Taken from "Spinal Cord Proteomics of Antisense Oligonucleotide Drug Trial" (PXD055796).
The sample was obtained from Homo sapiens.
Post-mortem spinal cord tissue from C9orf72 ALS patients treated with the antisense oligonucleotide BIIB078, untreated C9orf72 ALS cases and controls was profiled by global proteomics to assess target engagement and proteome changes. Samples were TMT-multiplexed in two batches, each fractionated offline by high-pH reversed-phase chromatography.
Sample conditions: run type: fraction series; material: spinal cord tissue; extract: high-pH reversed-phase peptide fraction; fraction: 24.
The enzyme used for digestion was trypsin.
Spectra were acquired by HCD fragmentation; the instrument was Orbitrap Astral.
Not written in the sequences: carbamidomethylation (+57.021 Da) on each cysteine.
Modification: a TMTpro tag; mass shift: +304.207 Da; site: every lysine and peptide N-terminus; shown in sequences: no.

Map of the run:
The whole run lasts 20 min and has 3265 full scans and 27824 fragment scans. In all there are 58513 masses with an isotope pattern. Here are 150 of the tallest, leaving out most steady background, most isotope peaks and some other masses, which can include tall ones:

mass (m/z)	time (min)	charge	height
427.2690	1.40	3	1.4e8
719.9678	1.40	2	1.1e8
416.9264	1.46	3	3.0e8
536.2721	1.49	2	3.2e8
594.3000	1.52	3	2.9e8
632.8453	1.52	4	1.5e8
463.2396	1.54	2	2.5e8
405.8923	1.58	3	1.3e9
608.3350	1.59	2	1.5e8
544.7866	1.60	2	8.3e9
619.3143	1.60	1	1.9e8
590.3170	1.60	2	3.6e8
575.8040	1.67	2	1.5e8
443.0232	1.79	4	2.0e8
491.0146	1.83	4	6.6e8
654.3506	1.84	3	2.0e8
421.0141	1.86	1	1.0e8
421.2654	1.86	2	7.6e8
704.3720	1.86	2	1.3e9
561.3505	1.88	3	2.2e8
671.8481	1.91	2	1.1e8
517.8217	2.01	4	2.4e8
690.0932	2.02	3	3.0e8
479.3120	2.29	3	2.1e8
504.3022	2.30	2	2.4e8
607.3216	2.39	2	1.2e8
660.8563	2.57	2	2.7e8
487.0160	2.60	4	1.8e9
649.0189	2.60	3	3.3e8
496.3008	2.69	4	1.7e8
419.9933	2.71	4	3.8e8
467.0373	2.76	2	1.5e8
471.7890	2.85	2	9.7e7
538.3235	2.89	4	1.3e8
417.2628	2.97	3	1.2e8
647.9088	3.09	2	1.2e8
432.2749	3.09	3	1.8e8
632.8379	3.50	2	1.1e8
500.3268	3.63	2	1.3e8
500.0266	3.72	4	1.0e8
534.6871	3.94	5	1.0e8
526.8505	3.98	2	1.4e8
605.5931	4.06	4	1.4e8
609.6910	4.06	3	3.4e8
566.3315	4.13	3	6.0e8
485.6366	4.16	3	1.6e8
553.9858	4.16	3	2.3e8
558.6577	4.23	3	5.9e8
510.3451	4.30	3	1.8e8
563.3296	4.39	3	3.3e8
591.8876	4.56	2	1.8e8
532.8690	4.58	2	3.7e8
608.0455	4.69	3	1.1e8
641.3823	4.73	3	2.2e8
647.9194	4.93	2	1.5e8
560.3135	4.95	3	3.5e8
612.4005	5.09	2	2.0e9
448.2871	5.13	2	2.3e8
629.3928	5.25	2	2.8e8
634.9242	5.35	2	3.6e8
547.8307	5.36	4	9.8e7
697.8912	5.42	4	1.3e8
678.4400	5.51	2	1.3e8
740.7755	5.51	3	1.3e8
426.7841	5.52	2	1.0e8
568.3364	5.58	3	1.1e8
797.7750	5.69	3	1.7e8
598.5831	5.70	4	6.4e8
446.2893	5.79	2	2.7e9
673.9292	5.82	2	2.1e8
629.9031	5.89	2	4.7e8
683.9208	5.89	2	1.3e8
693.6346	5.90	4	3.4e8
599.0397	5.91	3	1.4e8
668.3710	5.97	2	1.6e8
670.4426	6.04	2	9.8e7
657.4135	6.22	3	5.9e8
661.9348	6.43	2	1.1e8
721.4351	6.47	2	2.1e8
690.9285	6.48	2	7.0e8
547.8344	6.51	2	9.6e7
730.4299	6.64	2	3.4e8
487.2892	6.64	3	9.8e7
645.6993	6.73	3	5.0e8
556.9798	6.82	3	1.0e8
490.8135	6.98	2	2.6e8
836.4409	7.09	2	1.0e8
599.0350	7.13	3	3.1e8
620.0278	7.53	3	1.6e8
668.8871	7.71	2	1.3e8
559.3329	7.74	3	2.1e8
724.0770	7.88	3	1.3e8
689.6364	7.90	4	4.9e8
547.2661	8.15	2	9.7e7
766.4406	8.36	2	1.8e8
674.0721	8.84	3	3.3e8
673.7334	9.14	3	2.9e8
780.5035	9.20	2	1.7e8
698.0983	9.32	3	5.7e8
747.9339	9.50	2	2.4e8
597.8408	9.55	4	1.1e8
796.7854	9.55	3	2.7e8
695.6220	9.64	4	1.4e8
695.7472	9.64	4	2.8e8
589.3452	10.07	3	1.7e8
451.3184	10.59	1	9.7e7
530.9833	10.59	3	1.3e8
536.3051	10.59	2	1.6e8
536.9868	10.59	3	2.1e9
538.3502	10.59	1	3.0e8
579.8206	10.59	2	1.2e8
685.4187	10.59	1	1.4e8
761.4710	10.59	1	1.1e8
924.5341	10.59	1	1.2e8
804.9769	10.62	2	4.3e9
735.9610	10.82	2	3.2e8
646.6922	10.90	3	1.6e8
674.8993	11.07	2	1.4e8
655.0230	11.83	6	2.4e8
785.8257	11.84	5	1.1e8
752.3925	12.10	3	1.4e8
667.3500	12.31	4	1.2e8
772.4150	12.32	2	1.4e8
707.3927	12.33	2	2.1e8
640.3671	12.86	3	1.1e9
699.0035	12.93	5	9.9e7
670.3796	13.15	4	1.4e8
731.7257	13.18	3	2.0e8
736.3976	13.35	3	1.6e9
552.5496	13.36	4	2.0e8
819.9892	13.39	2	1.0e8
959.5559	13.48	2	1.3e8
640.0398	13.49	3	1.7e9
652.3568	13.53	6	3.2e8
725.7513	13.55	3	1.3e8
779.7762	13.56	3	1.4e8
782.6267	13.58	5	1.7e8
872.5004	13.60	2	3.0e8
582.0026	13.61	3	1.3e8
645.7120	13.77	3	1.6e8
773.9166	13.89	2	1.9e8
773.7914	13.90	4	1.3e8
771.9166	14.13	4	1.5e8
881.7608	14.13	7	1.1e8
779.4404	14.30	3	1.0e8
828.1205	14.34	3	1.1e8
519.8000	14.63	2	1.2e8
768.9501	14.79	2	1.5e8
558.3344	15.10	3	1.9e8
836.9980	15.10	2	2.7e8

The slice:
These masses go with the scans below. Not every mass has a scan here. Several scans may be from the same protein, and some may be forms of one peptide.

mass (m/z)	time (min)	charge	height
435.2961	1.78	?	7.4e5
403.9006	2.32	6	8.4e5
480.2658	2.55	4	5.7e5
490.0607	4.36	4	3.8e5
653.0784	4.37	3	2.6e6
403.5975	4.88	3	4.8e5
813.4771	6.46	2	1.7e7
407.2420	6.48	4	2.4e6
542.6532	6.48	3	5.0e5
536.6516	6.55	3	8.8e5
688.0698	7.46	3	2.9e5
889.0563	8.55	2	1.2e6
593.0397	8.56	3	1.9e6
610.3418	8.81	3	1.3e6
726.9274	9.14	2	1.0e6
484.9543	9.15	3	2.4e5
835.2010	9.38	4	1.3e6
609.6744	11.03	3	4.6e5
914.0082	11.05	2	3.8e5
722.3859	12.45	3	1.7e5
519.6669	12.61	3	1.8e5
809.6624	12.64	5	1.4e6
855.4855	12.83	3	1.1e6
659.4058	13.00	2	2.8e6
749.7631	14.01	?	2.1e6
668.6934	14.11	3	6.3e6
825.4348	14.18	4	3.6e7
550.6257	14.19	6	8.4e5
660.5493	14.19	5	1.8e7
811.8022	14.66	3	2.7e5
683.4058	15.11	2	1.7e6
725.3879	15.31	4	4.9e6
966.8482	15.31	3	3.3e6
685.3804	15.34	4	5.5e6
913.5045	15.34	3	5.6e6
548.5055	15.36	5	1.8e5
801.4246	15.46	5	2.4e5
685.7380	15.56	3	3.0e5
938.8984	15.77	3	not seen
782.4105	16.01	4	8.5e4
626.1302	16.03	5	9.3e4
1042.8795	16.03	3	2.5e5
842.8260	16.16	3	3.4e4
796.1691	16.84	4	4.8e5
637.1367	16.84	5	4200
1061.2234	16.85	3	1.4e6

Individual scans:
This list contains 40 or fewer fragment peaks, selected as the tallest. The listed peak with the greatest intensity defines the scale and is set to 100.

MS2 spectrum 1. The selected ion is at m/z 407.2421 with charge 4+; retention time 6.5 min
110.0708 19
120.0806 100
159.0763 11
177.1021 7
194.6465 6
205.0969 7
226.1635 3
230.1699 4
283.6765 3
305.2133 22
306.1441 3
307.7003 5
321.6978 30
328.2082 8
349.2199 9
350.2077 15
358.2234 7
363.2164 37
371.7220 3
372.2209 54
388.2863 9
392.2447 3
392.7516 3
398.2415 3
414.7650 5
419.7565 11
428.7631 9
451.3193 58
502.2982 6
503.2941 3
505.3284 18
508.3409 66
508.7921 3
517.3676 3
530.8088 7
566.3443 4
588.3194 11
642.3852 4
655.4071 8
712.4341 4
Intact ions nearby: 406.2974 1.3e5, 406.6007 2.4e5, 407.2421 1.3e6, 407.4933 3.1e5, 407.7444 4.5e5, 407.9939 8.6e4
Proposed peptides: {"SLHTLFGDK": 0.99}
Source protein: Albumin (ALB, P02768)
Annotation:
| m/z | ion |
|---|---|
| 451.3193 | y1 |
| 226.1635 | y1^2 |
| 566.3443 | y2 |
| 283.6765 | y2^2 |
| 392.2447 | b1 |
| 505.3284 | b2 |
| 642.3852 | b3 |
| 321.6978 | b3^2 |
| 372.2209 | b4^2 |
| 428.7631 | b5^2 |
| 502.2982 | b6^2 |
| 530.8088 | b7^2 |
| 588.3194 | b8^2 |
| 363.2164 | b4-H2O^2 |
| 419.7565 | b5-H2O^2 |
| 177.1021 | FG-CO internal |
| 205.0969 | FG internal |
| 110.0708 | immonium H |
| 120.0806 | immonium F |
| 305.2133 | cleaved tag |

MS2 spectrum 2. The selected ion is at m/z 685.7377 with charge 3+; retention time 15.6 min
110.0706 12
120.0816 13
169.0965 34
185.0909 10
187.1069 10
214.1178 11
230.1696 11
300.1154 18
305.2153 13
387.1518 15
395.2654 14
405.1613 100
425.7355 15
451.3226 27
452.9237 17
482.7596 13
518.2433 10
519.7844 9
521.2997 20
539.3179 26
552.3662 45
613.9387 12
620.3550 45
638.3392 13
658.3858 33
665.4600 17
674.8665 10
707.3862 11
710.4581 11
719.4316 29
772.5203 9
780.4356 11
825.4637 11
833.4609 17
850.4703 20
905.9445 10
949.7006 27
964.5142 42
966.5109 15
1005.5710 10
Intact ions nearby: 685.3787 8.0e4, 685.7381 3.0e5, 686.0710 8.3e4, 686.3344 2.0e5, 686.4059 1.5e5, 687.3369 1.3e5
Proposed peptides: {"SEVVMNVLDVLTK": 0.99}
Source protein: Adenylate cyclase type 8 (ADCY8, P40145)
Annotation:
| m/z | ion |
|---|---|
| 451.3226 | y1 |
| 552.3662 | y2 |
| 665.4600 | y3 |
| 521.2997 | b2 |
| 620.3550 | b3 |
| 719.4316 | b4 |
| 850.4703 | b5 |
| 964.5142 | b6 |
| 305.2153 | cleaved tag |

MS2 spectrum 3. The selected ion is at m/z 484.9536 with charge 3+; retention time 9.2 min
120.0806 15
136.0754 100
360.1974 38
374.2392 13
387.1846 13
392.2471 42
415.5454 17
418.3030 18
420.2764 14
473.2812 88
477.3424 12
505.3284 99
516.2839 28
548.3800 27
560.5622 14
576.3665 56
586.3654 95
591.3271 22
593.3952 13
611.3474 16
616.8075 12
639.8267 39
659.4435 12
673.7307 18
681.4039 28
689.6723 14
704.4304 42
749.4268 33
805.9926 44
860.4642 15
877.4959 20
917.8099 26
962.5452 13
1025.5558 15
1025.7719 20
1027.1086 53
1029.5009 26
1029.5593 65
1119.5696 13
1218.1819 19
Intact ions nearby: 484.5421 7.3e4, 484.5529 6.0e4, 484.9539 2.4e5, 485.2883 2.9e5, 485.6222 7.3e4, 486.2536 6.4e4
Proposed peptides: {"SLAQYLINAR": 0.99}
Source protein: Poly(rC)-binding protein 1 (PCBP1, Q15365) (or a close relative)
Annotation:
| m/z | ion |
|---|---|
| 360.1974 | y3 |
| 473.2812 | y4 |
| 586.3654 | y5 |
| 749.4268 | y6 |
| 877.4959 | y7 |
| 392.2471 | b1 |
| 505.3284 | b2 |
| 576.3665 | b3 |
| 704.4304 | b4 |
| 860.4642 | y7-NH3 |
| 136.0754 | immonium Y |

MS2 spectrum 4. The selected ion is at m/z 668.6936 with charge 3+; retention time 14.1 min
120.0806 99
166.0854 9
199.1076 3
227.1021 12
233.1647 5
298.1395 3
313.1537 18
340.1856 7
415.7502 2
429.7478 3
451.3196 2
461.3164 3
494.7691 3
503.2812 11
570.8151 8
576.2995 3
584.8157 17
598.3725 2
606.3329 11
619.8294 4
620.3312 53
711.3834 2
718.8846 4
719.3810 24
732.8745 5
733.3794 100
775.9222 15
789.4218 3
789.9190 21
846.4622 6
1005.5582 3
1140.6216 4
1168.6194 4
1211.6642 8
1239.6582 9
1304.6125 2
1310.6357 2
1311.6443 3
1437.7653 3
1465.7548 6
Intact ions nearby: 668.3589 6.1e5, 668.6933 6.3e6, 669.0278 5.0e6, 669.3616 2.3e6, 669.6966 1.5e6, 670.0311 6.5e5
Proposed peptides: {"RHPYFYAPELLFF": 0.99}
Source protein: Albumin (ALB, P02768)
Annotation:
| m/z | ion |
|---|---|
| 166.0854 | y1 |
| 313.1537 | y2 |
| 461.3164 | b1 |
| 598.3725 | b2 |
| 429.7478 | b4^2 |
| 1005.5582 | b5 |
| 503.2812 | b5^2 |
| 1168.6194 | b6 |
| 584.8157 | b6^2 |
| 1239.6582 | b7 |
| 620.3312 | b7^2 |
| 1465.7548 | b9 |
| 733.3794 | b9^2 |
| 789.9190 | b10^2 |
| 846.4622 | b11^2 |
| 494.7691 | b5-NH3^2 |
| 576.2995 | b6-NH3^2 |
| 1140.6216 | a6 |
| 1211.6642 | a7 |
| 1437.7653 | a9 |
| 199.1076 | PE-CO internal |
| 227.1021 | PE internal |
| 298.1395 | APE internal |
| 340.1856 | PEL internal |
| 120.0806 | immonium F |

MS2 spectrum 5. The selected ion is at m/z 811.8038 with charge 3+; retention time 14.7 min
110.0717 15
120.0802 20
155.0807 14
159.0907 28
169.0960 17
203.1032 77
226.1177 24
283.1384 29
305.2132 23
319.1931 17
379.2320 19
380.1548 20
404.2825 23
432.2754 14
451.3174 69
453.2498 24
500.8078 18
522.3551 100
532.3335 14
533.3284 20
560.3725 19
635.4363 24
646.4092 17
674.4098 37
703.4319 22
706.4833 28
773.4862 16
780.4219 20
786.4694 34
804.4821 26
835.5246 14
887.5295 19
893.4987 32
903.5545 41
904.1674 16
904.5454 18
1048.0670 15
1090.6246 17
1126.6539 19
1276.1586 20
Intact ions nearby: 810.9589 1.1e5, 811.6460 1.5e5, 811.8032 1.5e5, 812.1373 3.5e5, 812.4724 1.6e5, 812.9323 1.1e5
Proposed peptides: {"DLLGTVWGGPANLEAIAK": 0.99}
Source protein: Ethylmalonyl-CoA decarboxylase (ECHDC1, Q9NTX5)
Annotation:
| m/z | ion |
|---|---|
| 451.3174 | y1 |
| 522.3551 | y2 |
| 635.4363 | y3 |
| 706.4833 | y4 |
| 835.5246 | y5 |
| 533.3284 | b2 |
| 646.4092 | b3 |
| 703.4319 | b4 |
| 804.4821 | b5 |
| 903.5545 | b6 |
| 786.4694 | b5-H2O |
| 155.0807 | GP internal |
| 169.0960 | PA internal |
| 226.1177 | GPA internal |
| 283.1384 | PAN internal |
| 159.0907 | immonium W |
| 305.2132 | cleaved tag |

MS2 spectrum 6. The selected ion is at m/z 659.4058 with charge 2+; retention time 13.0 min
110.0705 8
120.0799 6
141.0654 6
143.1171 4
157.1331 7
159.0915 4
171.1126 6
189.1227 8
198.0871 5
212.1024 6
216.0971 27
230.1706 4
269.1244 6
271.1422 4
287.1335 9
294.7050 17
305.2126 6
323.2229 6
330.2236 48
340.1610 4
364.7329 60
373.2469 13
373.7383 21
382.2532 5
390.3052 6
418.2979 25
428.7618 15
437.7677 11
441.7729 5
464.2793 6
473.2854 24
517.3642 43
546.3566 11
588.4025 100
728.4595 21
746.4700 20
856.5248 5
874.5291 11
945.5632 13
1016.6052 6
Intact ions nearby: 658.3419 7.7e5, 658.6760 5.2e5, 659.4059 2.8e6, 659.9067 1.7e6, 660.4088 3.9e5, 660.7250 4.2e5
Proposed peptides: {"LVAASQAALGL": 0.99}
Source protein: Albumin (ALB, P02768)
Annotation:
| m/z | ion |
|---|---|
| 189.1227 | y2 |
| 373.2469 | y4 |
| 418.2979 | b1 |
| 517.3642 | b2 |
| 588.4025 | b3 |
| 746.4700 | b5 |
| 874.5291 | b6 |
| 945.5632 | b7 |
| 1016.6052 | b8 |
| 171.1126 | y2-H2O |
| 728.4595 | b5-H2O |
| 856.5248 | b6-H2O |
| 390.3052 | a1 |
| 198.0871 | SQ-H2O internal |
| 216.0971 | SQ internal |
| 269.1244 | ASQ-H2O internal |
| 287.1335 | ASQ internal |
| 305.2126 | cleaved tag |

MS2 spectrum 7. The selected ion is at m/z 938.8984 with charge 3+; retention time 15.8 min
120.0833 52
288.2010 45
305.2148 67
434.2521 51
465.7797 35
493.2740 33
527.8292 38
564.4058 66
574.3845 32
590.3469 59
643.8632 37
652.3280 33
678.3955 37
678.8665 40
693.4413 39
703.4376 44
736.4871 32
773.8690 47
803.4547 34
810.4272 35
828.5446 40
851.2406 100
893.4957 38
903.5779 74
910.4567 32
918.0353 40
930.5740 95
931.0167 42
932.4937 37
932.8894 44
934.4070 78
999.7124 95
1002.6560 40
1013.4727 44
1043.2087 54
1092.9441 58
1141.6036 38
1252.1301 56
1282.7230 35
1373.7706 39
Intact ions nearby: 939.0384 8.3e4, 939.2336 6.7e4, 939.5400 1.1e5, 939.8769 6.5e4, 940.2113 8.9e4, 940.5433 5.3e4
Proposed peptides: {"PSTLQVENISIGGVLVPLELK": 0.90}
Source protein: CB1 cannabinoid receptor-interacting protein 1 (CNRIP1, Q96F85)
Annotation:
| m/z | ion |
|---|---|
| 564.4058 | y2 |
| 693.4413 | y3 |
| 903.5779 | y5 |
| 1002.6560 | y6 |
| 590.3469 | b3 |
| 703.4376 | b4 |
| 930.5740 | b6 |
| 1373.7706 | b10 |
| 932.8894 | prec-H2O^3 |
| 305.2148 | cleaved tag |

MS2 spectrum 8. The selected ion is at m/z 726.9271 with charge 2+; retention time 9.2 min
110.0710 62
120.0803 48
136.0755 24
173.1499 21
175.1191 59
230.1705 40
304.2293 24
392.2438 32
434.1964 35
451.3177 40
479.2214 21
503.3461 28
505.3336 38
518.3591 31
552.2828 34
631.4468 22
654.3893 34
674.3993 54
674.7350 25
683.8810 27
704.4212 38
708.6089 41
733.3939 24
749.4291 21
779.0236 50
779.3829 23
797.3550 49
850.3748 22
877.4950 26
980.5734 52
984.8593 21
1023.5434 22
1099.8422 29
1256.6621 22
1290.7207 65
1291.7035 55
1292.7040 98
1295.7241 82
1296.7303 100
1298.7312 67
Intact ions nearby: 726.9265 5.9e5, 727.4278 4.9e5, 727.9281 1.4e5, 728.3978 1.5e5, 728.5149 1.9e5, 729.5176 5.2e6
The same neutral mass as scan 3, in a different charge state and at about the same time. Recurring here: scan 3's b1, b2, b4, y6 and y7.
Proposed peptides: {"SLAQYLINAR": 0.99}
Source protein: Poly(rC)-binding protein 1 (PCBP1, Q15365) (or a close relative)
Annotation:
| m/z | ion |
|---|---|
| 175.1191 | y1 |
| 749.4291 | y6 |
| 877.4950 | y7 |
| 392.2438 | b1 |
| 505.3336 | b2 |
| 704.4212 | b4 |
| 980.5734 | b6 |
| 136.0755 | immonium Y |

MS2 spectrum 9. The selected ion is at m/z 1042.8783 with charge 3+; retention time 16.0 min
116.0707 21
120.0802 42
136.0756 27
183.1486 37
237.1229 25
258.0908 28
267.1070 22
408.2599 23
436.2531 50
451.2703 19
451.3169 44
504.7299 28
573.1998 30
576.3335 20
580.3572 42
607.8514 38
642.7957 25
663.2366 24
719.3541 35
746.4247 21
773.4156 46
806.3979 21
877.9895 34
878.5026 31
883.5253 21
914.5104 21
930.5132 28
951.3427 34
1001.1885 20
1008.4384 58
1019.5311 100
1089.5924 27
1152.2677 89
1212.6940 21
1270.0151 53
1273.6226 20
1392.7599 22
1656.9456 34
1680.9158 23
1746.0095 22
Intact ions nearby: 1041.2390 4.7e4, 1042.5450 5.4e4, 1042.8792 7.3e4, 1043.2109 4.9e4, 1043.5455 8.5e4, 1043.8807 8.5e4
Proposed peptides: {"MPCAEDYLSVVLNQLCVLHEK": 0.90}
Source protein: Albumin (ALB, P02768)
Annotation:
| m/z | ion |
|---|---|
| 451.3169 | y1 |
| 580.3572 | y2 |
| 1089.5924 | y6 |
| 1656.9456 | y11 |
| 878.5026 | y12^2 |
| 436.2531 | b1 |
| 1008.4384 | b6 |
| 408.2599 | a1 |
| 136.0756 | immonium Y |

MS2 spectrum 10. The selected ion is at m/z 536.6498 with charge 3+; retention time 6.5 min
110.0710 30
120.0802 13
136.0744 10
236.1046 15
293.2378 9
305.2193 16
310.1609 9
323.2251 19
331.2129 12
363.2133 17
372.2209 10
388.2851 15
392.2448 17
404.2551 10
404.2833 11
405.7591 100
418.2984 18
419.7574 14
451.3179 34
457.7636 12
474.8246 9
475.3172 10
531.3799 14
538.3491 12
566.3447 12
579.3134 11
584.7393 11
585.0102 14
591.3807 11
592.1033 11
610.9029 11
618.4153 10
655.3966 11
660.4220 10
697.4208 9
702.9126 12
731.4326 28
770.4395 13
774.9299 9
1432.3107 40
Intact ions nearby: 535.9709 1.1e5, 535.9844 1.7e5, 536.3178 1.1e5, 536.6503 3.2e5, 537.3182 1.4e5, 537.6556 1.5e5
Relative to scan 1, this peptide measures about 18.01 Da lighter. Shared peaks include that scan's b1, y1 and y2. Shifted by that mass, divided by the ion's charge: scan 1's b4^2 to 363.2133, b5^2 to 419.7574, b8^2 to 579.3134.
Proposed peptides: {"SLHT(-h2o)LFGDK": 0.80}
Source protein: Albumin (ALB, P02768), if the peptide is right
Annotation:
| m/z | ion |
|---|---|
| 451.3179 | y1 |
| 566.3447 | y2 |
| 770.4395 | y4 |
| 392.2448 | b1 |
| 363.2133 | b4^2 |
| 419.7574 | b5^2 |
| 579.3134 | b8^2 |
| 110.0710 | immonium H |
| 120.0802 | immonium F |

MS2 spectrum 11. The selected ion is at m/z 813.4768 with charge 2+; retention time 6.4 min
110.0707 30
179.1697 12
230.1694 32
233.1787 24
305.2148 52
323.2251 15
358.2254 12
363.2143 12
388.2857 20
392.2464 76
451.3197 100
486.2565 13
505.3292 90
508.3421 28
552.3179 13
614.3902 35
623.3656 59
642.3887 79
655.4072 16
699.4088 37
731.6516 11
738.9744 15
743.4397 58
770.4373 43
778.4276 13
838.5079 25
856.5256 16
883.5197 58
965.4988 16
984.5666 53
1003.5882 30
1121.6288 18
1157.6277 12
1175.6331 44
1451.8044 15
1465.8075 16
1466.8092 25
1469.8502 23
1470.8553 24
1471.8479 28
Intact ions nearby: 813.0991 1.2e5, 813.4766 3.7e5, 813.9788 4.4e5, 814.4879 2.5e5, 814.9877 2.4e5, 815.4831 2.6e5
Same neutral mass as scan 1, at another charge and at about the same time. Shared peaks include that scan's b1, b2, b3 and y1.
Proposed peptides: {"SLHTLFGDK": 0.99}
Source protein: Albumin (ALB, P02768)
Annotation:
| m/z | ion |
|---|---|
| 451.3197 | y1 |
| 623.3656 | y3 |
| 770.4373 | y4 |
| 883.5197 | y5 |
| 984.5666 | y6 |
| 1121.6288 | y7 |
| 392.2464 | b1 |
| 505.3292 | b2 |
| 642.3887 | b3 |
| 743.4397 | b4 |
| 856.5256 | b5 |
| 1003.5882 | b6 |
| 1175.6331 | b8 |
| 552.3179 | y7-H2O^2 |
| 363.2143 | b4-H2O^2 |
| 838.5079 | b5-H2O |
| 1157.6277 | b8-H2O |
| 614.3902 | a3 |
| 110.0707 | immonium H |
| 305.2148 | cleaved tag |

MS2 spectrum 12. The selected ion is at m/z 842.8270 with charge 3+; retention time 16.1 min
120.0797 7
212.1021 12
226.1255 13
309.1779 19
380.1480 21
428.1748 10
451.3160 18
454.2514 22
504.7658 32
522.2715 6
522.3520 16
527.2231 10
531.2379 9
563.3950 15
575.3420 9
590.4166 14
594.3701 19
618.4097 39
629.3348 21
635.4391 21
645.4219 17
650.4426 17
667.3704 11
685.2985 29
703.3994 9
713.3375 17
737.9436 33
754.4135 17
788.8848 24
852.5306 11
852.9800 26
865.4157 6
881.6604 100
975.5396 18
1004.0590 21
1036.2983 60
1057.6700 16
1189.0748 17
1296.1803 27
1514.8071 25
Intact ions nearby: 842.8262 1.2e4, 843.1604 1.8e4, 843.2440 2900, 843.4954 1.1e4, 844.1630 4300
Proposed peptides: unassigned

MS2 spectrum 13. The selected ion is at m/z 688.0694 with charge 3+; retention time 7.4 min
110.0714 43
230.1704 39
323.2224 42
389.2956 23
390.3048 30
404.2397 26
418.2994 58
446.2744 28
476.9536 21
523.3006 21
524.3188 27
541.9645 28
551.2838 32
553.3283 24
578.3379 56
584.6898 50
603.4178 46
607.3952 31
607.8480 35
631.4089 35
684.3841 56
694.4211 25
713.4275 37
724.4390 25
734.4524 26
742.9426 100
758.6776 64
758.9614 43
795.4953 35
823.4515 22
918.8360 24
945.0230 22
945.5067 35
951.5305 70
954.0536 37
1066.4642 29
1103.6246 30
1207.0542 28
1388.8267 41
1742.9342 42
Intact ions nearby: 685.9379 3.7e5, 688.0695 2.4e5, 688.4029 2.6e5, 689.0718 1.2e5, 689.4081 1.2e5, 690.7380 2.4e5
Proposed peptides: {"ICPPSSLLPADRK": 0.90}
Source protein: BTB/POZ domain-containing protein KCTD16 (KCTD16, Q68DU8)
Annotation:
| m/z | ion |
|---|---|
| 694.4211 | y10^2 |
| 742.9426 | y11^2 |
| 418.2994 | b1 |
| 578.3379 | b2 |
| 390.3048 | a1 |

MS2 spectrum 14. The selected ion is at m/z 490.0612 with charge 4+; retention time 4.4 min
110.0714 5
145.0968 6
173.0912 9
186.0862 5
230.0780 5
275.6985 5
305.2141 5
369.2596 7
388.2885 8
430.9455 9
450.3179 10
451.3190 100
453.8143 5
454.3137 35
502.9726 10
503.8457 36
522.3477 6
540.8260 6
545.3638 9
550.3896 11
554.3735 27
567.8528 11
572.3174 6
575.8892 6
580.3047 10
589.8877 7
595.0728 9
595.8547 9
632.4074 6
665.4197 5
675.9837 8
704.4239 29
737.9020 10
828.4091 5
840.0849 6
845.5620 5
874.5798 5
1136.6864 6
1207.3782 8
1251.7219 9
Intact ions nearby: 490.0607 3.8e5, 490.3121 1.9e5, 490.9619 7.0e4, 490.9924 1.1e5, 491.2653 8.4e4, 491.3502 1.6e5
Proposed peptides: {"KLGVTANDVK": 0.99}
Source protein: Malate dehydrogenase, cytoplasmic (MDH1, P40925)
Annotation:
| m/z | ion |
|---|---|
| 451.3190 | y1 |
| 550.3896 | y2 |
| 275.6985 | y2^2 |
| 665.4197 | y3 |
| 369.2596 | b1^2 |
| 454.3137 | b3^2 |
| 503.8457 | b4^2 |
| 554.3735 | b5^2 |
| 589.8877 | b6^2 |
| 704.4239 | b8^2 |
| 545.3638 | b5-H2O^2 |
| 145.0968 | TA-CO internal |
| 173.0912 | TA internal |
| 186.0862 | AN internal |
| 230.0780 | ND internal |
| 305.2141 | cleaved tag |

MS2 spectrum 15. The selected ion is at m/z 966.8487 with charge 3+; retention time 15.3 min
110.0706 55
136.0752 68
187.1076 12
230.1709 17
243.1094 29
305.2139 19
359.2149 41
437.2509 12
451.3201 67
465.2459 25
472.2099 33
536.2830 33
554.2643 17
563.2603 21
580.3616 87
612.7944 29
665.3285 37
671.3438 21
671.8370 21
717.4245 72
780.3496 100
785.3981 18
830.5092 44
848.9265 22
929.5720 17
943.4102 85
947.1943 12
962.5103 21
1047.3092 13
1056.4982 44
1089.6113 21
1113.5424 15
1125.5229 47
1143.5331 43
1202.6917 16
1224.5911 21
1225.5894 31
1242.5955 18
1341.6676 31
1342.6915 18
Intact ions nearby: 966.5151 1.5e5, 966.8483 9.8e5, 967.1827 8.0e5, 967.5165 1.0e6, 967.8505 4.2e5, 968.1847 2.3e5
Compared with scan 9, this peptide measures about 228.09 Da lighter. The peaks in common include scan 9's y1, y2 and y6. Shifted by that mass: that scan's b6 to 780.3496 (b4 here).
Proposed peptides: {"CAEDYLSVVLNQLCVLHEK": 0.99}
Source protein: Albumin (ALB, P02768)
Annotation:
| m/z | ion |
|---|---|
| 451.3201 | y1 |
| 580.3616 | y2 |
| 717.4245 | y3 |
| 359.2149 | y3^2 |
| 830.5092 | y4 |
| 929.5720 | y5 |
| 1089.6113 | y6 |
| 1202.6917 | y7 |
| 465.2459 | b1 |
| 536.2830 | b2 |
| 665.3285 | b3 |
| 780.3496 | b4 |
| 943.4102 | b5 |
| 1056.4982 | b6 |
| 1143.5331 | b7 |
| 1242.5955 | b8 |
| 1341.6676 | b9 |
| 1125.5229 | b7-H2O |
| 437.2509 | a1 |
| 187.1076 | SV internal |
| 243.1094 | NQ internal |
| 110.0706 | immonium H |
| 136.0752 | immonium Y |
| 305.2139 | cleaved tag |

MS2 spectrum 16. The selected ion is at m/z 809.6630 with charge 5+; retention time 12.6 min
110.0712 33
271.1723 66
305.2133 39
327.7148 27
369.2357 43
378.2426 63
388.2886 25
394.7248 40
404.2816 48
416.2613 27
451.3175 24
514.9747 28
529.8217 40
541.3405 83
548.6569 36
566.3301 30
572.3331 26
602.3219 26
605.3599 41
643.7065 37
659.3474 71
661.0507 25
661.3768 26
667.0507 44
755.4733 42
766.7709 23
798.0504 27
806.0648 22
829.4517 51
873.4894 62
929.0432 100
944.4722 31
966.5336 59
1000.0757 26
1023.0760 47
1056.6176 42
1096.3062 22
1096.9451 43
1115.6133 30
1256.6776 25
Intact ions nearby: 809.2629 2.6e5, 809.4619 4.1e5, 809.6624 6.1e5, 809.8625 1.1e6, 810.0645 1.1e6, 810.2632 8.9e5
Proposed peptides: {"VHLTPEEKTAVNALWGKVNVDAVGGEALGR as its M+1 isotope": 0.99}
Source protein: Hemoglobin subunit delta (HBD, P02042) (or a close relative)
Annotation:
| m/z | ion |
|---|---|
| 416.2613 | y4 |
| 602.3219 | y6 |
| 659.3474 | y7 |
| 829.4517 | y9 |
| 944.4722 | y10 |
| 873.4894 | y15^2 |
| 966.5336 | y16^2 |
| 1023.0760 | y17^2 |
| 1115.6133 | y19^2 |
| 1096.9451 | y26^3 |
| 404.2816 | b1 |
| 541.3405 | b2 |
| 271.1723 | b2^2 |
| 327.7148 | b3^2 |
| 755.4733 | b4 |
| 378.2426 | b4^2 |
| 514.9747 | b8^3 |
| 548.6569 | b9^3 |
| 572.3331 | b10^3 |
| 605.3599 | b11^3 |
| 1000.0757 | b13^2 |
| 667.0507 | b13^3 |
| 1056.6176 | b14^2 |
| 766.7709 | b15^3 |
| 369.2357 | b4-H2O^2 |
| 806.0648 | prec-NH3^5 |
| 110.0712 | immonium H |
| 305.2133 | cleaved tag |

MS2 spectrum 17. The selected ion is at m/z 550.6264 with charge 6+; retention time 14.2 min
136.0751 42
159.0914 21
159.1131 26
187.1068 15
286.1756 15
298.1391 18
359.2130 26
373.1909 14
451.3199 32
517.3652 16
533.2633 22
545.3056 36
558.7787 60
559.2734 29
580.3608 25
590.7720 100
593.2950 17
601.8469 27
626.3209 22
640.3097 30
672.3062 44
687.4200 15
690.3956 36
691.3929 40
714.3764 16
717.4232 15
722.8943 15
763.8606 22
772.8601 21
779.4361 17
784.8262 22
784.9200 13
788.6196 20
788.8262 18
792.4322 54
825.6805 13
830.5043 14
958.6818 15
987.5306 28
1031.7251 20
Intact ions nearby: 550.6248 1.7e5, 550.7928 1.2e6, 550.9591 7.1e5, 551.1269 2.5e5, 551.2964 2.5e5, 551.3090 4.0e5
Relative to scan 15, the neutral mass is about 400.19 Da heavier. Shared peaks include that scan's y1, y2, y3, y3^2 and y4.
Proposed peptides: {"RM(ox)PCAEDYLSVVLNQLCVLHEK": 0.99}
Source protein: Albumin (ALB, P02768)
Annotation:
| m/z | ion |
|---|---|
| 451.3199 | y1 |
| 580.3608 | y2 |
| 717.4232 | y3 |
| 359.2130 | y3^2 |
| 830.5043 | y4 |
| 545.3056 | y6^2 |
| 601.8469 | y7^2 |
| 722.8943 | y9^2 |
| 779.4361 | y10^2 |
| 533.2633 | b6^2 |
| 590.7720 | b7^2 |
| 672.3062 | b8^2 |
| 714.3764 | y9-NH3^2 |
| 159.1131 | SV-CO internal |
| 187.1068 | SV internal |
| 286.1756 | SVV internal |
| 373.1909 | LCV internal |
| 136.0751 | immonium Y |

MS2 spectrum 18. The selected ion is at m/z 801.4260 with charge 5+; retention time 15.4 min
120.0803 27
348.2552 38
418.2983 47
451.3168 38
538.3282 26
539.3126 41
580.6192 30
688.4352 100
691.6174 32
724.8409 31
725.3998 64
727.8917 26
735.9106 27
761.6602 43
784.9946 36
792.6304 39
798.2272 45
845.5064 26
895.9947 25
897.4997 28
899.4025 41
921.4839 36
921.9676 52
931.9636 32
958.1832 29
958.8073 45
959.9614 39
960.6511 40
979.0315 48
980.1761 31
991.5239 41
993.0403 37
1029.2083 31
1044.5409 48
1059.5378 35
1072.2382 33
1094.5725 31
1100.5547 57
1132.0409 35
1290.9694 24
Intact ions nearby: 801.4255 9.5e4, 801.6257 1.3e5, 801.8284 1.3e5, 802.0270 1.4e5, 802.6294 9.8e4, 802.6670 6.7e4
Proposed peptides: {"AFAMIIDKLEEDINSSM(ox)TNSTAASRPPVTLR": 0.40}
Source protein: Poly(rC)-binding protein 1 (PCBP1, Q15365), if the peptide is right
Annotation:
| m/z | ion |
|---|---|
| 735.9106 | y14^2 |
| 1132.0409 | y21^2 |
| 725.3998 | b4 |
| 993.0403 | b12^2 |
| 348.2552 | a1 |
| 120.0803 | immonium F |

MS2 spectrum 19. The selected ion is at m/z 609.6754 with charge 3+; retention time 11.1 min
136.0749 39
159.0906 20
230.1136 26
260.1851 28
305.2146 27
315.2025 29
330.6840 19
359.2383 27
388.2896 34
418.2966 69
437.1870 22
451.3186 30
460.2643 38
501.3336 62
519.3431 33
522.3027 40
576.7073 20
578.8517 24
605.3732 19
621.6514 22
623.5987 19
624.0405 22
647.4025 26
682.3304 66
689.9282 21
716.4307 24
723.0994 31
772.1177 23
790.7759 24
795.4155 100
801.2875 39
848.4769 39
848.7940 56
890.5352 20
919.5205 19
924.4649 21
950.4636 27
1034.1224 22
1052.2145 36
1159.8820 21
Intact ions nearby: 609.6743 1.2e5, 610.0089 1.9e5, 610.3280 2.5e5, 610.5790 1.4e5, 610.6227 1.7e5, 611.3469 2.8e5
Proposed peptides: {"ITQSNAILCYIAR": 0.99}
Source protein: Glutathione S-transferase Mu 4 (GSTM4, Q03013) (or a close relative)
Annotation:
| m/z | ion |
|---|---|
| 359.2383 | y3 |
| 522.3027 | y4 |
| 682.3304 | y5 |
| 795.4155 | y6 |
| 418.2966 | b1 |
| 519.3431 | b2 |
| 647.4025 | b3 |
| 848.4769 | b5 |
| 919.5205 | b6 |
| 501.3336 | b2-H2O |
| 716.4307 | b4-H2O |
| 230.1136 | TQ internal |
| 437.1870 | LCY internal |
| 136.0749 | immonium Y |
| 305.2146 | cleaved tag |

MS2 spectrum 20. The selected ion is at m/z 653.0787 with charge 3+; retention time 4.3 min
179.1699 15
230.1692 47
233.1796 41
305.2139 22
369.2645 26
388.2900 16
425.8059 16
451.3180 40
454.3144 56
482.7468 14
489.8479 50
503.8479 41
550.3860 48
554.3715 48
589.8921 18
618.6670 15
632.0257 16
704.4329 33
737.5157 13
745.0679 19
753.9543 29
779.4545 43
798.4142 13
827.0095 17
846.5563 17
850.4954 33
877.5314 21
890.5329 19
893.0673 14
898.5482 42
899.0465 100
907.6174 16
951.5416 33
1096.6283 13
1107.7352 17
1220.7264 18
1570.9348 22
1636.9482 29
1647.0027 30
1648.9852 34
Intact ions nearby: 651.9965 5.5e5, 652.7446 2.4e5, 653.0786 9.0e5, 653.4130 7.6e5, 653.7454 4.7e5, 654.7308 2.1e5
Same neutral mass as scan 14, in a different charge state and at about the same time. The peaks in common include that scan's b1^2, b3^2, b4^2, b5^2, b6^2, b8^2, y1 and y2.
Proposed peptides: {"KLGVTANDVK": 0.99}
Source protein: Malate dehydrogenase, cytoplasmic (MDH1, P40925)
Annotation:
| m/z | ion |
|---|---|
| 451.3180 | y1 |
| 550.3860 | y2 |
| 779.4545 | y4 |
| 850.4954 | y5 |
| 951.5416 | y6 |
| 1220.7264 | y9 |
| 737.5157 | b1 |
| 369.2645 | b1^2 |
| 425.8059 | b2^2 |
| 907.6174 | b3 |
| 454.3144 | b3^2 |
| 503.8479 | b4^2 |
| 1107.7352 | b5 |
| 554.3715 | b5^2 |
| 589.8921 | b6^2 |
| 704.4329 | b8^2 |
| 753.9543 | b9^2 |
| 305.2139 | cleaved tag |

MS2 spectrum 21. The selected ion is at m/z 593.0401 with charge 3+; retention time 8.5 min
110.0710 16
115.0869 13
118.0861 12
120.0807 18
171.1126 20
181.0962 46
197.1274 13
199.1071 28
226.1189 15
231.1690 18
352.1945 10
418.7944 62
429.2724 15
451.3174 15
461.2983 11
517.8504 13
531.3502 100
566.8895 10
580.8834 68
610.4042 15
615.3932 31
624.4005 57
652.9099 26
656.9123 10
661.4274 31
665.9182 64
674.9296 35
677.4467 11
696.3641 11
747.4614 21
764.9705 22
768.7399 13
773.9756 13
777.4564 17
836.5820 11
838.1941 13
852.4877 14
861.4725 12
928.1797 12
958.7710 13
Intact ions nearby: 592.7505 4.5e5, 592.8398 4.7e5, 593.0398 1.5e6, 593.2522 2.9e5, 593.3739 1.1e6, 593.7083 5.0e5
Proposed peptides: {"KVPQVSTPTLV": 0.99}
Source protein: Albumin (ALB, P02768)
Annotation:
| m/z | ion |
|---|---|
| 118.0861 | y1 |
| 231.1690 | y2 |
| 429.2724 | y4 |
| 836.5820 | b2 |
| 418.7944 | b2^2 |
| 531.3502 | b4^2 |
| 580.8834 | b5^2 |
| 624.4005 | b6^2 |
| 674.9296 | b7^2 |
| 773.9756 | b9^2 |
| 615.3932 | b6-H2O^2 |
| 665.9182 | b7-H2O^2 |
| 764.9705 | b9-H2O^2 |
| 171.1126 | TP-CO internal |
| 181.0962 | TP-H2O internal |
| 197.1274 | VP internal |
| 199.1071 | TP internal |
| 226.1189 | PQ internal |

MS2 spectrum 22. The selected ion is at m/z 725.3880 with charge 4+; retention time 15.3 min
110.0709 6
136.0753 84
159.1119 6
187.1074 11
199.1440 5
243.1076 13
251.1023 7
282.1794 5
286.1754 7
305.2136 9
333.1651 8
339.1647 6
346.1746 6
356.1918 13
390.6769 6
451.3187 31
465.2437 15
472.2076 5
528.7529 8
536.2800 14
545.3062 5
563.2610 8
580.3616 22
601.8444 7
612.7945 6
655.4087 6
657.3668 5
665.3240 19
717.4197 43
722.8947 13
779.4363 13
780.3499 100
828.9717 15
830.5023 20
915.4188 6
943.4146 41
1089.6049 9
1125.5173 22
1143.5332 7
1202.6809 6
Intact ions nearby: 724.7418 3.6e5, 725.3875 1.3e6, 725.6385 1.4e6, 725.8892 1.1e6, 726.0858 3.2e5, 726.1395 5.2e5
Same neutral mass as scan 15, at another charge and at about the same time. Recurring here: that scan's b5, b7, y1, y2, y3, y4, y6 and y7.
Proposed peptides: {"CAEDYLSVVLNQLCVLHEK": 0.99}
Source protein: Albumin (ALB, P02768)
Annotation:
| m/z | ion |
|---|---|
| 451.3187 | y1 |
| 580.3616 | y2 |
| 717.4197 | y3 |
| 830.5023 | y4 |
| 1089.6049 | y6 |
| 545.3062 | y6^2 |
| 1202.6809 | y7 |
| 601.8444 | y7^2 |
| 722.8947 | y9^2 |
| 779.4363 | y10^2 |
| 828.9717 | y11^2 |
| 465.2437 | b1 |
| 536.2800 | b2 |
| 665.3240 | b3 |
| 780.3499 | b4 |
| 943.4146 | b5 |
| 1143.5332 | b7 |
| 657.3668 | y8-NH3^2 |
| 1125.5173 | b7-H2O |
| 915.4188 | a5 |
| 159.1119 | SV-CO internal |
| 187.1074 | SV internal |
| 199.1440 | VV internal |
| 243.1076 | NQ internal |
| 286.1754 | SVV internal |
| 356.1918 | LNQ internal |
| 110.0709 | immonium H |
| 136.0753 | immonium Y |
| 305.2136 | cleaved tag |

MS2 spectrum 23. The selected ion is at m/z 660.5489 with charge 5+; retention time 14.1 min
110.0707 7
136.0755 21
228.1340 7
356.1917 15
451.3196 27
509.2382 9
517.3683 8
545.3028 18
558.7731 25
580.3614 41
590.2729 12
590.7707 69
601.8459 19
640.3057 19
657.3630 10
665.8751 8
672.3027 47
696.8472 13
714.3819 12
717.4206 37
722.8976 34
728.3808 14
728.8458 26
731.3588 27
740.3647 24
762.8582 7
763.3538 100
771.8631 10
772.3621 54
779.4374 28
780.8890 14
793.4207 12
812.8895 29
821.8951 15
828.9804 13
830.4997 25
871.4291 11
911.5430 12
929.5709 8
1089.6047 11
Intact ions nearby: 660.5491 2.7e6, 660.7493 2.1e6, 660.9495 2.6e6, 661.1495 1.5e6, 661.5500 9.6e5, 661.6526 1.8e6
The same neutral mass as scan 17, in a different charge state and at about the same time. Recurring here: that scan's y1, y2, y3, y4, y6^2, y7^2, y9^2 and y10^2.
Proposed peptides: {"RM(ox)PCAEDYLSVVLNQLCVLHEK": 0.99}
Source protein: Albumin (ALB, P02768)
Annotation:
| m/z | ion |
|---|---|
| 451.3196 | y1 |
| 580.3614 | y2 |
| 717.4206 | y3 |
| 830.4997 | y4 |
| 929.5709 | y5 |
| 1089.6047 | y6 |
| 545.3028 | y6^2 |
| 601.8459 | y7^2 |
| 665.8751 | y8^2 |
| 722.8976 | y9^2 |
| 779.4374 | y10^2 |
| 590.7707 | b7^2 |
| 672.3027 | b8^2 |
| 728.8458 | b9^2 |
| 772.3621 | b10^2 |
| 821.8951 | b11^2 |
| 871.4291 | b12^2 |
| 657.3630 | y8-NH3^2 |
| 714.3819 | y9-NH3^2 |
| 763.3538 | b10-H2O^2 |
| 812.8895 | b11-H2O^2 |
| 228.1340 | LN internal |
| 356.1917 | LNQ internal |
| 110.0707 | immonium H |
| 136.0755 | immonium Y |

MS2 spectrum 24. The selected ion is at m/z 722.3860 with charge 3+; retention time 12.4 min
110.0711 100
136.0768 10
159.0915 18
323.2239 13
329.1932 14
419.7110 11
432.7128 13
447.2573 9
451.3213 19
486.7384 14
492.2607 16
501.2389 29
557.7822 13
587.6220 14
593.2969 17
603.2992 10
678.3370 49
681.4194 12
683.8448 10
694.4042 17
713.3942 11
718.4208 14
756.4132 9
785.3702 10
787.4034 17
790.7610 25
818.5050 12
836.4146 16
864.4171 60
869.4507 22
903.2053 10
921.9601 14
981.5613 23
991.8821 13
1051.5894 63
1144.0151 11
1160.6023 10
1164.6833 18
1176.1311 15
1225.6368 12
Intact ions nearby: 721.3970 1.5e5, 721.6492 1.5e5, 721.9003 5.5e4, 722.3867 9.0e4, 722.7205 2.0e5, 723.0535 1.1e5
Proposed peptides: {"SGGGDWHIAYVLLYGPR": 0.99}
Source protein: Ubiquitin carboxyl-terminal hydrolase 14 (USP14, P54578)
Annotation:
| m/z | ion |
|---|---|
| 329.1932 | y3 |
| 492.2607 | y4 |
| 718.4208 | y6 |
| 1051.5894 | y9 |
| 1164.6833 | y10 |
| 678.3370 | b5 |
| 864.4171 | b6 |
| 501.2389 | b7^2 |
| 557.7822 | b8^2 |
| 593.2969 | b9^2 |
| 447.2573 | IAYV internal |
| 110.0711 | immonium H |
| 136.0768 | immonium Y |
| 159.0915 | immonium W |

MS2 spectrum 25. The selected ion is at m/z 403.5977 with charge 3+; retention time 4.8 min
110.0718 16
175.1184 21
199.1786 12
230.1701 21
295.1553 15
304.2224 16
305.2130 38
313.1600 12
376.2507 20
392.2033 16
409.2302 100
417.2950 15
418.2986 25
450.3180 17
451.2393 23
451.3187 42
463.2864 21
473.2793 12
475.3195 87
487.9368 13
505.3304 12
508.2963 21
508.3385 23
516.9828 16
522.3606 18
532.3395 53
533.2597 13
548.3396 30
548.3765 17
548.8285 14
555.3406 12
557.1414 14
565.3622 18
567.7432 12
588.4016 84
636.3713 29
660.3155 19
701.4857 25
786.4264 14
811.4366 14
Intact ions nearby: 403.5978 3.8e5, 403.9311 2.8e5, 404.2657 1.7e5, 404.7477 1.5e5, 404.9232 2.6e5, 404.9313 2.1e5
Proposed peptides: {"VAILVPHR": 0.98}
Source protein: Beta-1,4-galactosyltransferase 4 (B4GALT4, O60513)
Annotation:
| m/z | ion |
|---|---|
| 175.1184 | y1 |
| 409.2302 | y3 |
| 508.2963 | y4 |
| 475.3195 | b2 |
| 588.4016 | b3 |
| 701.4857 | b4 |
| 392.2033 | y3-NH3 |
| 110.0718 | immonium H |
| 305.2130 | cleaved tag |

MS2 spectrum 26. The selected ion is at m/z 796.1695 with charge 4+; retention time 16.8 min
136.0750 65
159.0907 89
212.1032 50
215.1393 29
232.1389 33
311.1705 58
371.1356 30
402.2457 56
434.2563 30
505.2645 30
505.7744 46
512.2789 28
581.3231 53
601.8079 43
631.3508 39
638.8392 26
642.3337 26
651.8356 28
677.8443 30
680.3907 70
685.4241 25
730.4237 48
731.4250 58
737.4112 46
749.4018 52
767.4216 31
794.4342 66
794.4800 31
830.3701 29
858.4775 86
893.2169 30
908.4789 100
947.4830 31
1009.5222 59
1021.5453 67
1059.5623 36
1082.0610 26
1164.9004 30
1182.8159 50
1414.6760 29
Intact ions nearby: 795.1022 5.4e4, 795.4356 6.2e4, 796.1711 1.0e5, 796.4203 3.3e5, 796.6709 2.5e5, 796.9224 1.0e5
Proposed peptides: {"EFVGGNTPNVLTLVDNWYQVTQGIGR": 0.99}
Source protein: Apolipoprotein L2 (APOL2, Q9BQE5)
Annotation:
| m/z | ion |
|---|---|
| 232.1389 | y2 |
| 402.2457 | y4 |
| 631.3508 | y6 |
| 730.4237 | y7 |
| 858.4775 | y8 |
| 1021.5453 | y9 |
| 434.2563 | b1 |
| 581.3231 | b2 |
| 680.3907 | b3 |
| 737.4112 | b4 |
| 794.4342 | b5 |
| 908.4789 | b6 |
| 1009.5222 | b7 |
| 212.1032 | PN internal |
| 215.1393 | LT internal |
| 311.1705 | PNV internal |
| 136.0750 | immonium Y |
| 159.0907 | immonium W |

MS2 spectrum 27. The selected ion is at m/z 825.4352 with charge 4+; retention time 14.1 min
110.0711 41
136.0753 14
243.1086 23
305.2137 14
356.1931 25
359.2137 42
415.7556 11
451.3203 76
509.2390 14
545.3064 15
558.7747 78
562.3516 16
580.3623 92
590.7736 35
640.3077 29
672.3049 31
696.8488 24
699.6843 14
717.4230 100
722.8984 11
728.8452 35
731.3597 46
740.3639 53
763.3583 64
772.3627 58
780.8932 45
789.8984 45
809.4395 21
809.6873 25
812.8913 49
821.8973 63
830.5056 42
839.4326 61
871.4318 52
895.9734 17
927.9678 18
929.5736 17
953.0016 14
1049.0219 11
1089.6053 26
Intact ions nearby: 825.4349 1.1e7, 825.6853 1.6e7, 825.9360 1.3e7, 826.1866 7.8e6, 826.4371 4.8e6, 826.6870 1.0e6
Same neutral mass as scan 17, at another charge and at about the same time. Shared peaks include scan 17's b8^2, y1, y2, y3, y3^2, y4, y6^2 and y9^2.
Proposed peptides: {"RM(ox)PCAEDYLSVVLNQLCVLHEK": 0.99}
Source protein: Albumin (ALB, P02768)
Annotation:
| m/z | ion |
|---|---|
| 451.3203 | y1 |
| 580.3623 | y2 |
| 717.4230 | y3 |
| 359.2137 | y3^2 |
| 830.5056 | y4 |
| 415.7556 | y4^2 |
| 929.5736 | y5 |
| 1089.6053 | y6 |
| 545.3064 | y6^2 |
| 722.8984 | y9^2 |
| 590.7736 | b7^2 |
| 672.3049 | b8^2 |
| 728.8452 | b9^2 |
| 772.3627 | b10^2 |
| 821.8973 | b11^2 |
| 871.4318 | b12^2 |
| 927.9678 | b13^2 |
| 1049.0219 | b15^2 |
| 562.3516 | y2-H2O |
| 763.3583 | b10-H2O^2 |
| 812.8913 | b11-H2O^2 |
| 809.4395 | prec-CH4SO^4 |
| 243.1086 | NQ internal |
| 356.1931 | LNQ internal |
| 110.0711 | immonium H |
| 136.0753 | immonium Y |
| 305.2137 | cleaved tag |
| 809.6873 | prec-CH4SO^4 13C |

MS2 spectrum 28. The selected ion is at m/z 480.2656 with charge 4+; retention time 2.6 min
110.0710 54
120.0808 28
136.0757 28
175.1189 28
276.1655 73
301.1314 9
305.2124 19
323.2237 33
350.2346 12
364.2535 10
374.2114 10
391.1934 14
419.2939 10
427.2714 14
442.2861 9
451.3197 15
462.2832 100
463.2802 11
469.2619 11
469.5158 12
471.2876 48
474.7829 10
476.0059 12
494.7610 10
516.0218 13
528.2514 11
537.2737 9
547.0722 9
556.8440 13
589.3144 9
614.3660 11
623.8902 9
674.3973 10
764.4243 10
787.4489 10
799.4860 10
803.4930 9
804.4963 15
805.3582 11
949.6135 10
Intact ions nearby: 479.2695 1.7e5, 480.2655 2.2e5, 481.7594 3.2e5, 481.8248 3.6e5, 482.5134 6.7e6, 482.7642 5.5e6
Proposed peptides: no peptide assigned

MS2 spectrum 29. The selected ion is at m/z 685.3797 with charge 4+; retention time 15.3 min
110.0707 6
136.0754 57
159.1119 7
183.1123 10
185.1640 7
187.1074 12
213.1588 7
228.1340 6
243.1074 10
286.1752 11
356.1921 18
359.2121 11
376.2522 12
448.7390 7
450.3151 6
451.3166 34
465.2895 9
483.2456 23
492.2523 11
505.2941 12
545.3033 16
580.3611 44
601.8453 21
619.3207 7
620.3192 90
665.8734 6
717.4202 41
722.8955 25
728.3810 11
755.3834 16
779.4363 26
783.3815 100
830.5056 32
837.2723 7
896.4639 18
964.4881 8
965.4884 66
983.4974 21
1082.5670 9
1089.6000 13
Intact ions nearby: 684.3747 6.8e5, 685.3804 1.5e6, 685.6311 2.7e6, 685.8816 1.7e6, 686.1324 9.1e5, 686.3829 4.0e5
Compared with scan 22, the neutral mass is about 160.03 Da lighter. The two peak together, so the shorter may have broken off the longer in the ion source. Recurring here: scan 22's y2, y3, y4, y6, y6^2, y7^2, y9^2 and y10^2. Shifted by that mass: that scan's b2 to 376.2522 (b1 here), b3 to 505.2941 (b2 here), b4 to 620.3192 (b3 here), b5 to 783.3815 (b4 here), b7 to 983.4974 (b6 here).
Proposed peptides: {"AEDYLSVVLNQLCVLHEK": 0.99}
Source protein: Albumin (ALB, P02768)
Annotation:
| m/z | ion |
|---|---|
| 451.3166 | y1 |
| 580.3611 | y2 |
| 717.4202 | y3 |
| 359.2121 | y3^2 |
| 830.5056 | y4 |
| 465.2895 | y5^2 |
| 1089.6000 | y6 |
| 545.3033 | y6^2 |
| 601.8453 | y7^2 |
| 665.8734 | y8^2 |
| 722.8955 | y9^2 |
| 779.4363 | y10^2 |
| 376.2522 | b1 |
| 505.2941 | b2 |
| 620.3192 | b3 |
| 783.3815 | b4 |
| 896.4639 | b5 |
| 983.4974 | b6 |
| 1082.5670 | b7 |
| 965.4884 | b6-H2O |
| 755.3834 | a4 |
| 159.1119 | SV-CO internal |
| 185.1640 | VL-CO internal |
| 187.1074 | SV internal |
| 213.1588 | VL internal |
| 228.1340 | LN internal |
| 243.1074 | NQ internal |
| 286.1752 | SVV internal |
| 356.1921 | LNQ internal |
| 110.0707 | immonium H |
| 136.0754 | immonium Y |

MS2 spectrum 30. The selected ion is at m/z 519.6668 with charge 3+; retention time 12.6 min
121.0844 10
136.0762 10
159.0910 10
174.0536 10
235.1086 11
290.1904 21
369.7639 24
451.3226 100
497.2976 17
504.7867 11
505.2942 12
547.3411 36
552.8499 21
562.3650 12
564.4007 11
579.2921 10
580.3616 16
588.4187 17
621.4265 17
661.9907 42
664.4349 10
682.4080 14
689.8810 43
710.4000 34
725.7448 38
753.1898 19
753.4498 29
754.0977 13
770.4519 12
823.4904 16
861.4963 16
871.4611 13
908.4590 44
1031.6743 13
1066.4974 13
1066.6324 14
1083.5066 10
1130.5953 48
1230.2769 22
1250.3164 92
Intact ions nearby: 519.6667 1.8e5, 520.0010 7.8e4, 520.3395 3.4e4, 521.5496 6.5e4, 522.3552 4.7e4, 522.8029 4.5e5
Proposed peptides: {"ELYLLGIK": 0.99}
Source protein: Phosphatidylinositol polyphosphate 5-phosphatase type IV (INPP5E, Q9NRR6)
Annotation:
| m/z | ion |
|---|---|
| 451.3226 | y1 |
| 564.4007 | y2 |
| 621.4265 | y3 |
| 562.3650 | y7^2 |
| 547.3411 | b2 |
| 710.4000 | b3 |
| 823.4904 | b4 |
| 682.4080 | a3 |
| 136.0762 | immonium Y |

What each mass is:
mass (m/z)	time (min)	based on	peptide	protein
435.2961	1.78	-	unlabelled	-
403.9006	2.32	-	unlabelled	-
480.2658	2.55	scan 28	unlabelled	-
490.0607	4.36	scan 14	KLGVTANDVK	MDH1
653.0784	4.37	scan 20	KLGVTANDVK	MDH1
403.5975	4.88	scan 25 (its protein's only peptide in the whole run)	VAILVPHR	B4GALT4 (rests on one peptide)
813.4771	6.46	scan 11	SLHTLFGDK	ALB
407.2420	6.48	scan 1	SLHTLFGDK	ALB
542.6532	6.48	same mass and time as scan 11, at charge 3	SLHTLFGDK	ALB
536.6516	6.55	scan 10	SLHT(-h2o)LFGDK (uncertain)	ALB, if the peptide is right
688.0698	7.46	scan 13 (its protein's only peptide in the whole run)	ICPPSSLLPADRK	KCTD16 (rests on one peptide)
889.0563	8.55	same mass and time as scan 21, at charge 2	KVPQVSTPTLV	ALB
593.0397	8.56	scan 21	KVPQVSTPTLV	ALB
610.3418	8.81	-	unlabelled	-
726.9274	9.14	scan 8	SLAQYLINAR	PCBP1 (or a close relative)
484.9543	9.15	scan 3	SLAQYLINAR	PCBP1 (or a close relative)
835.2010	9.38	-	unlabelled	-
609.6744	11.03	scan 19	ITQSNAILCYIAR	GSTM4 (or a close relative)
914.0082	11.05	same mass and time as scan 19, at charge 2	ITQSNAILCYIAR	GSTM4 (or a close relative)
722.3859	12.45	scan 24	SGGGDWHIAYVLLYGPR	USP14
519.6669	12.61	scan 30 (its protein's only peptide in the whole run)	ELYLLGIK	INPP5E (rests on one peptide)
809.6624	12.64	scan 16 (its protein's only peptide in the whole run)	VHLTPEEKTAVNALWGKVNVDAVGGEALGR as its M+1 isotope	HBD (or a close relative) (rests on one peptide)
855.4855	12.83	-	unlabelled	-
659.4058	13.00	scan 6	LVAASQAALGL	ALB
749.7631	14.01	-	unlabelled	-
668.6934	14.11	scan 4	RHPYFYAPELLFF	ALB
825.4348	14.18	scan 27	RM(ox)PCAEDYLSVVLNQLCVLHEK	ALB
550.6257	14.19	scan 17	RM(ox)PCAEDYLSVVLNQLCVLHEK	ALB
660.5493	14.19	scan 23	RM(ox)PCAEDYLSVVLNQLCVLHEK	ALB
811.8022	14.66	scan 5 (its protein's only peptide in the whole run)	DLLGTVWGGPANLEAIAK	ECHDC1 (rests on one peptide)
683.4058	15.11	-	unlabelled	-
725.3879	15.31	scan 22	CAEDYLSVVLNQLCVLHEK	ALB
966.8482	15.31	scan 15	CAEDYLSVVLNQLCVLHEK	ALB
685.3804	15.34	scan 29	AEDYLSVVLNQLCVLHEK	ALB
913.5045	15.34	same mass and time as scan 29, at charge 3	AEDYLSVVLNQLCVLHEK	ALB
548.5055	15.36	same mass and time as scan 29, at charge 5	AEDYLSVVLNQLCVLHEK	ALB
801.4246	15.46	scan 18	AFAMIIDKLEEDINSSM(ox)TNSTAASRPPVTLR (only a guess)	PCBP1, if the peptide is right
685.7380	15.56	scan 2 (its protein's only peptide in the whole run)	SEVVMNVLDVLTK	ADCY8 (rests on one peptide)
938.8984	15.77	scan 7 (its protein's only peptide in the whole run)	PSTLQVENISIGGVLVPLELK	CNRIP1 (rests on one peptide)
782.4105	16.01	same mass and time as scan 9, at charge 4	MPCAEDYLSVVLNQLCVLHEK	ALB
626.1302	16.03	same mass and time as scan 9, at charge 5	MPCAEDYLSVVLNQLCVLHEK	ALB
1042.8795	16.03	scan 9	MPCAEDYLSVVLNQLCVLHEK	ALB
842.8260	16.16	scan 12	unlabelled	-
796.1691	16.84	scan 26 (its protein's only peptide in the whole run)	EFVGGNTPNVLTLVDNWYQVTQGIGR	APOL2 (rests on one peptide)
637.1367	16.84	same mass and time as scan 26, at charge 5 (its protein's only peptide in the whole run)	EFVGGNTPNVLTLVDNWYQVTQGIGR	APOL2 (rests on one peptide)
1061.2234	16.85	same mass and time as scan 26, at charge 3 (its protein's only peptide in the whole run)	EFVGGNTPNVLTLVDNWYQVTQGIGR	APOL2 (rests on one peptide)

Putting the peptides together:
- Scans 1, 4, 6, 9, 11, 15, 17, 21, 22, 23, 27 and 29: 8 peptides of Albumin (ALB, P02768). These scans cover residues 89-97, 169-181, 438-448, 469-490 and 599-609 of its 609 residues. Scan 10 may belong here too.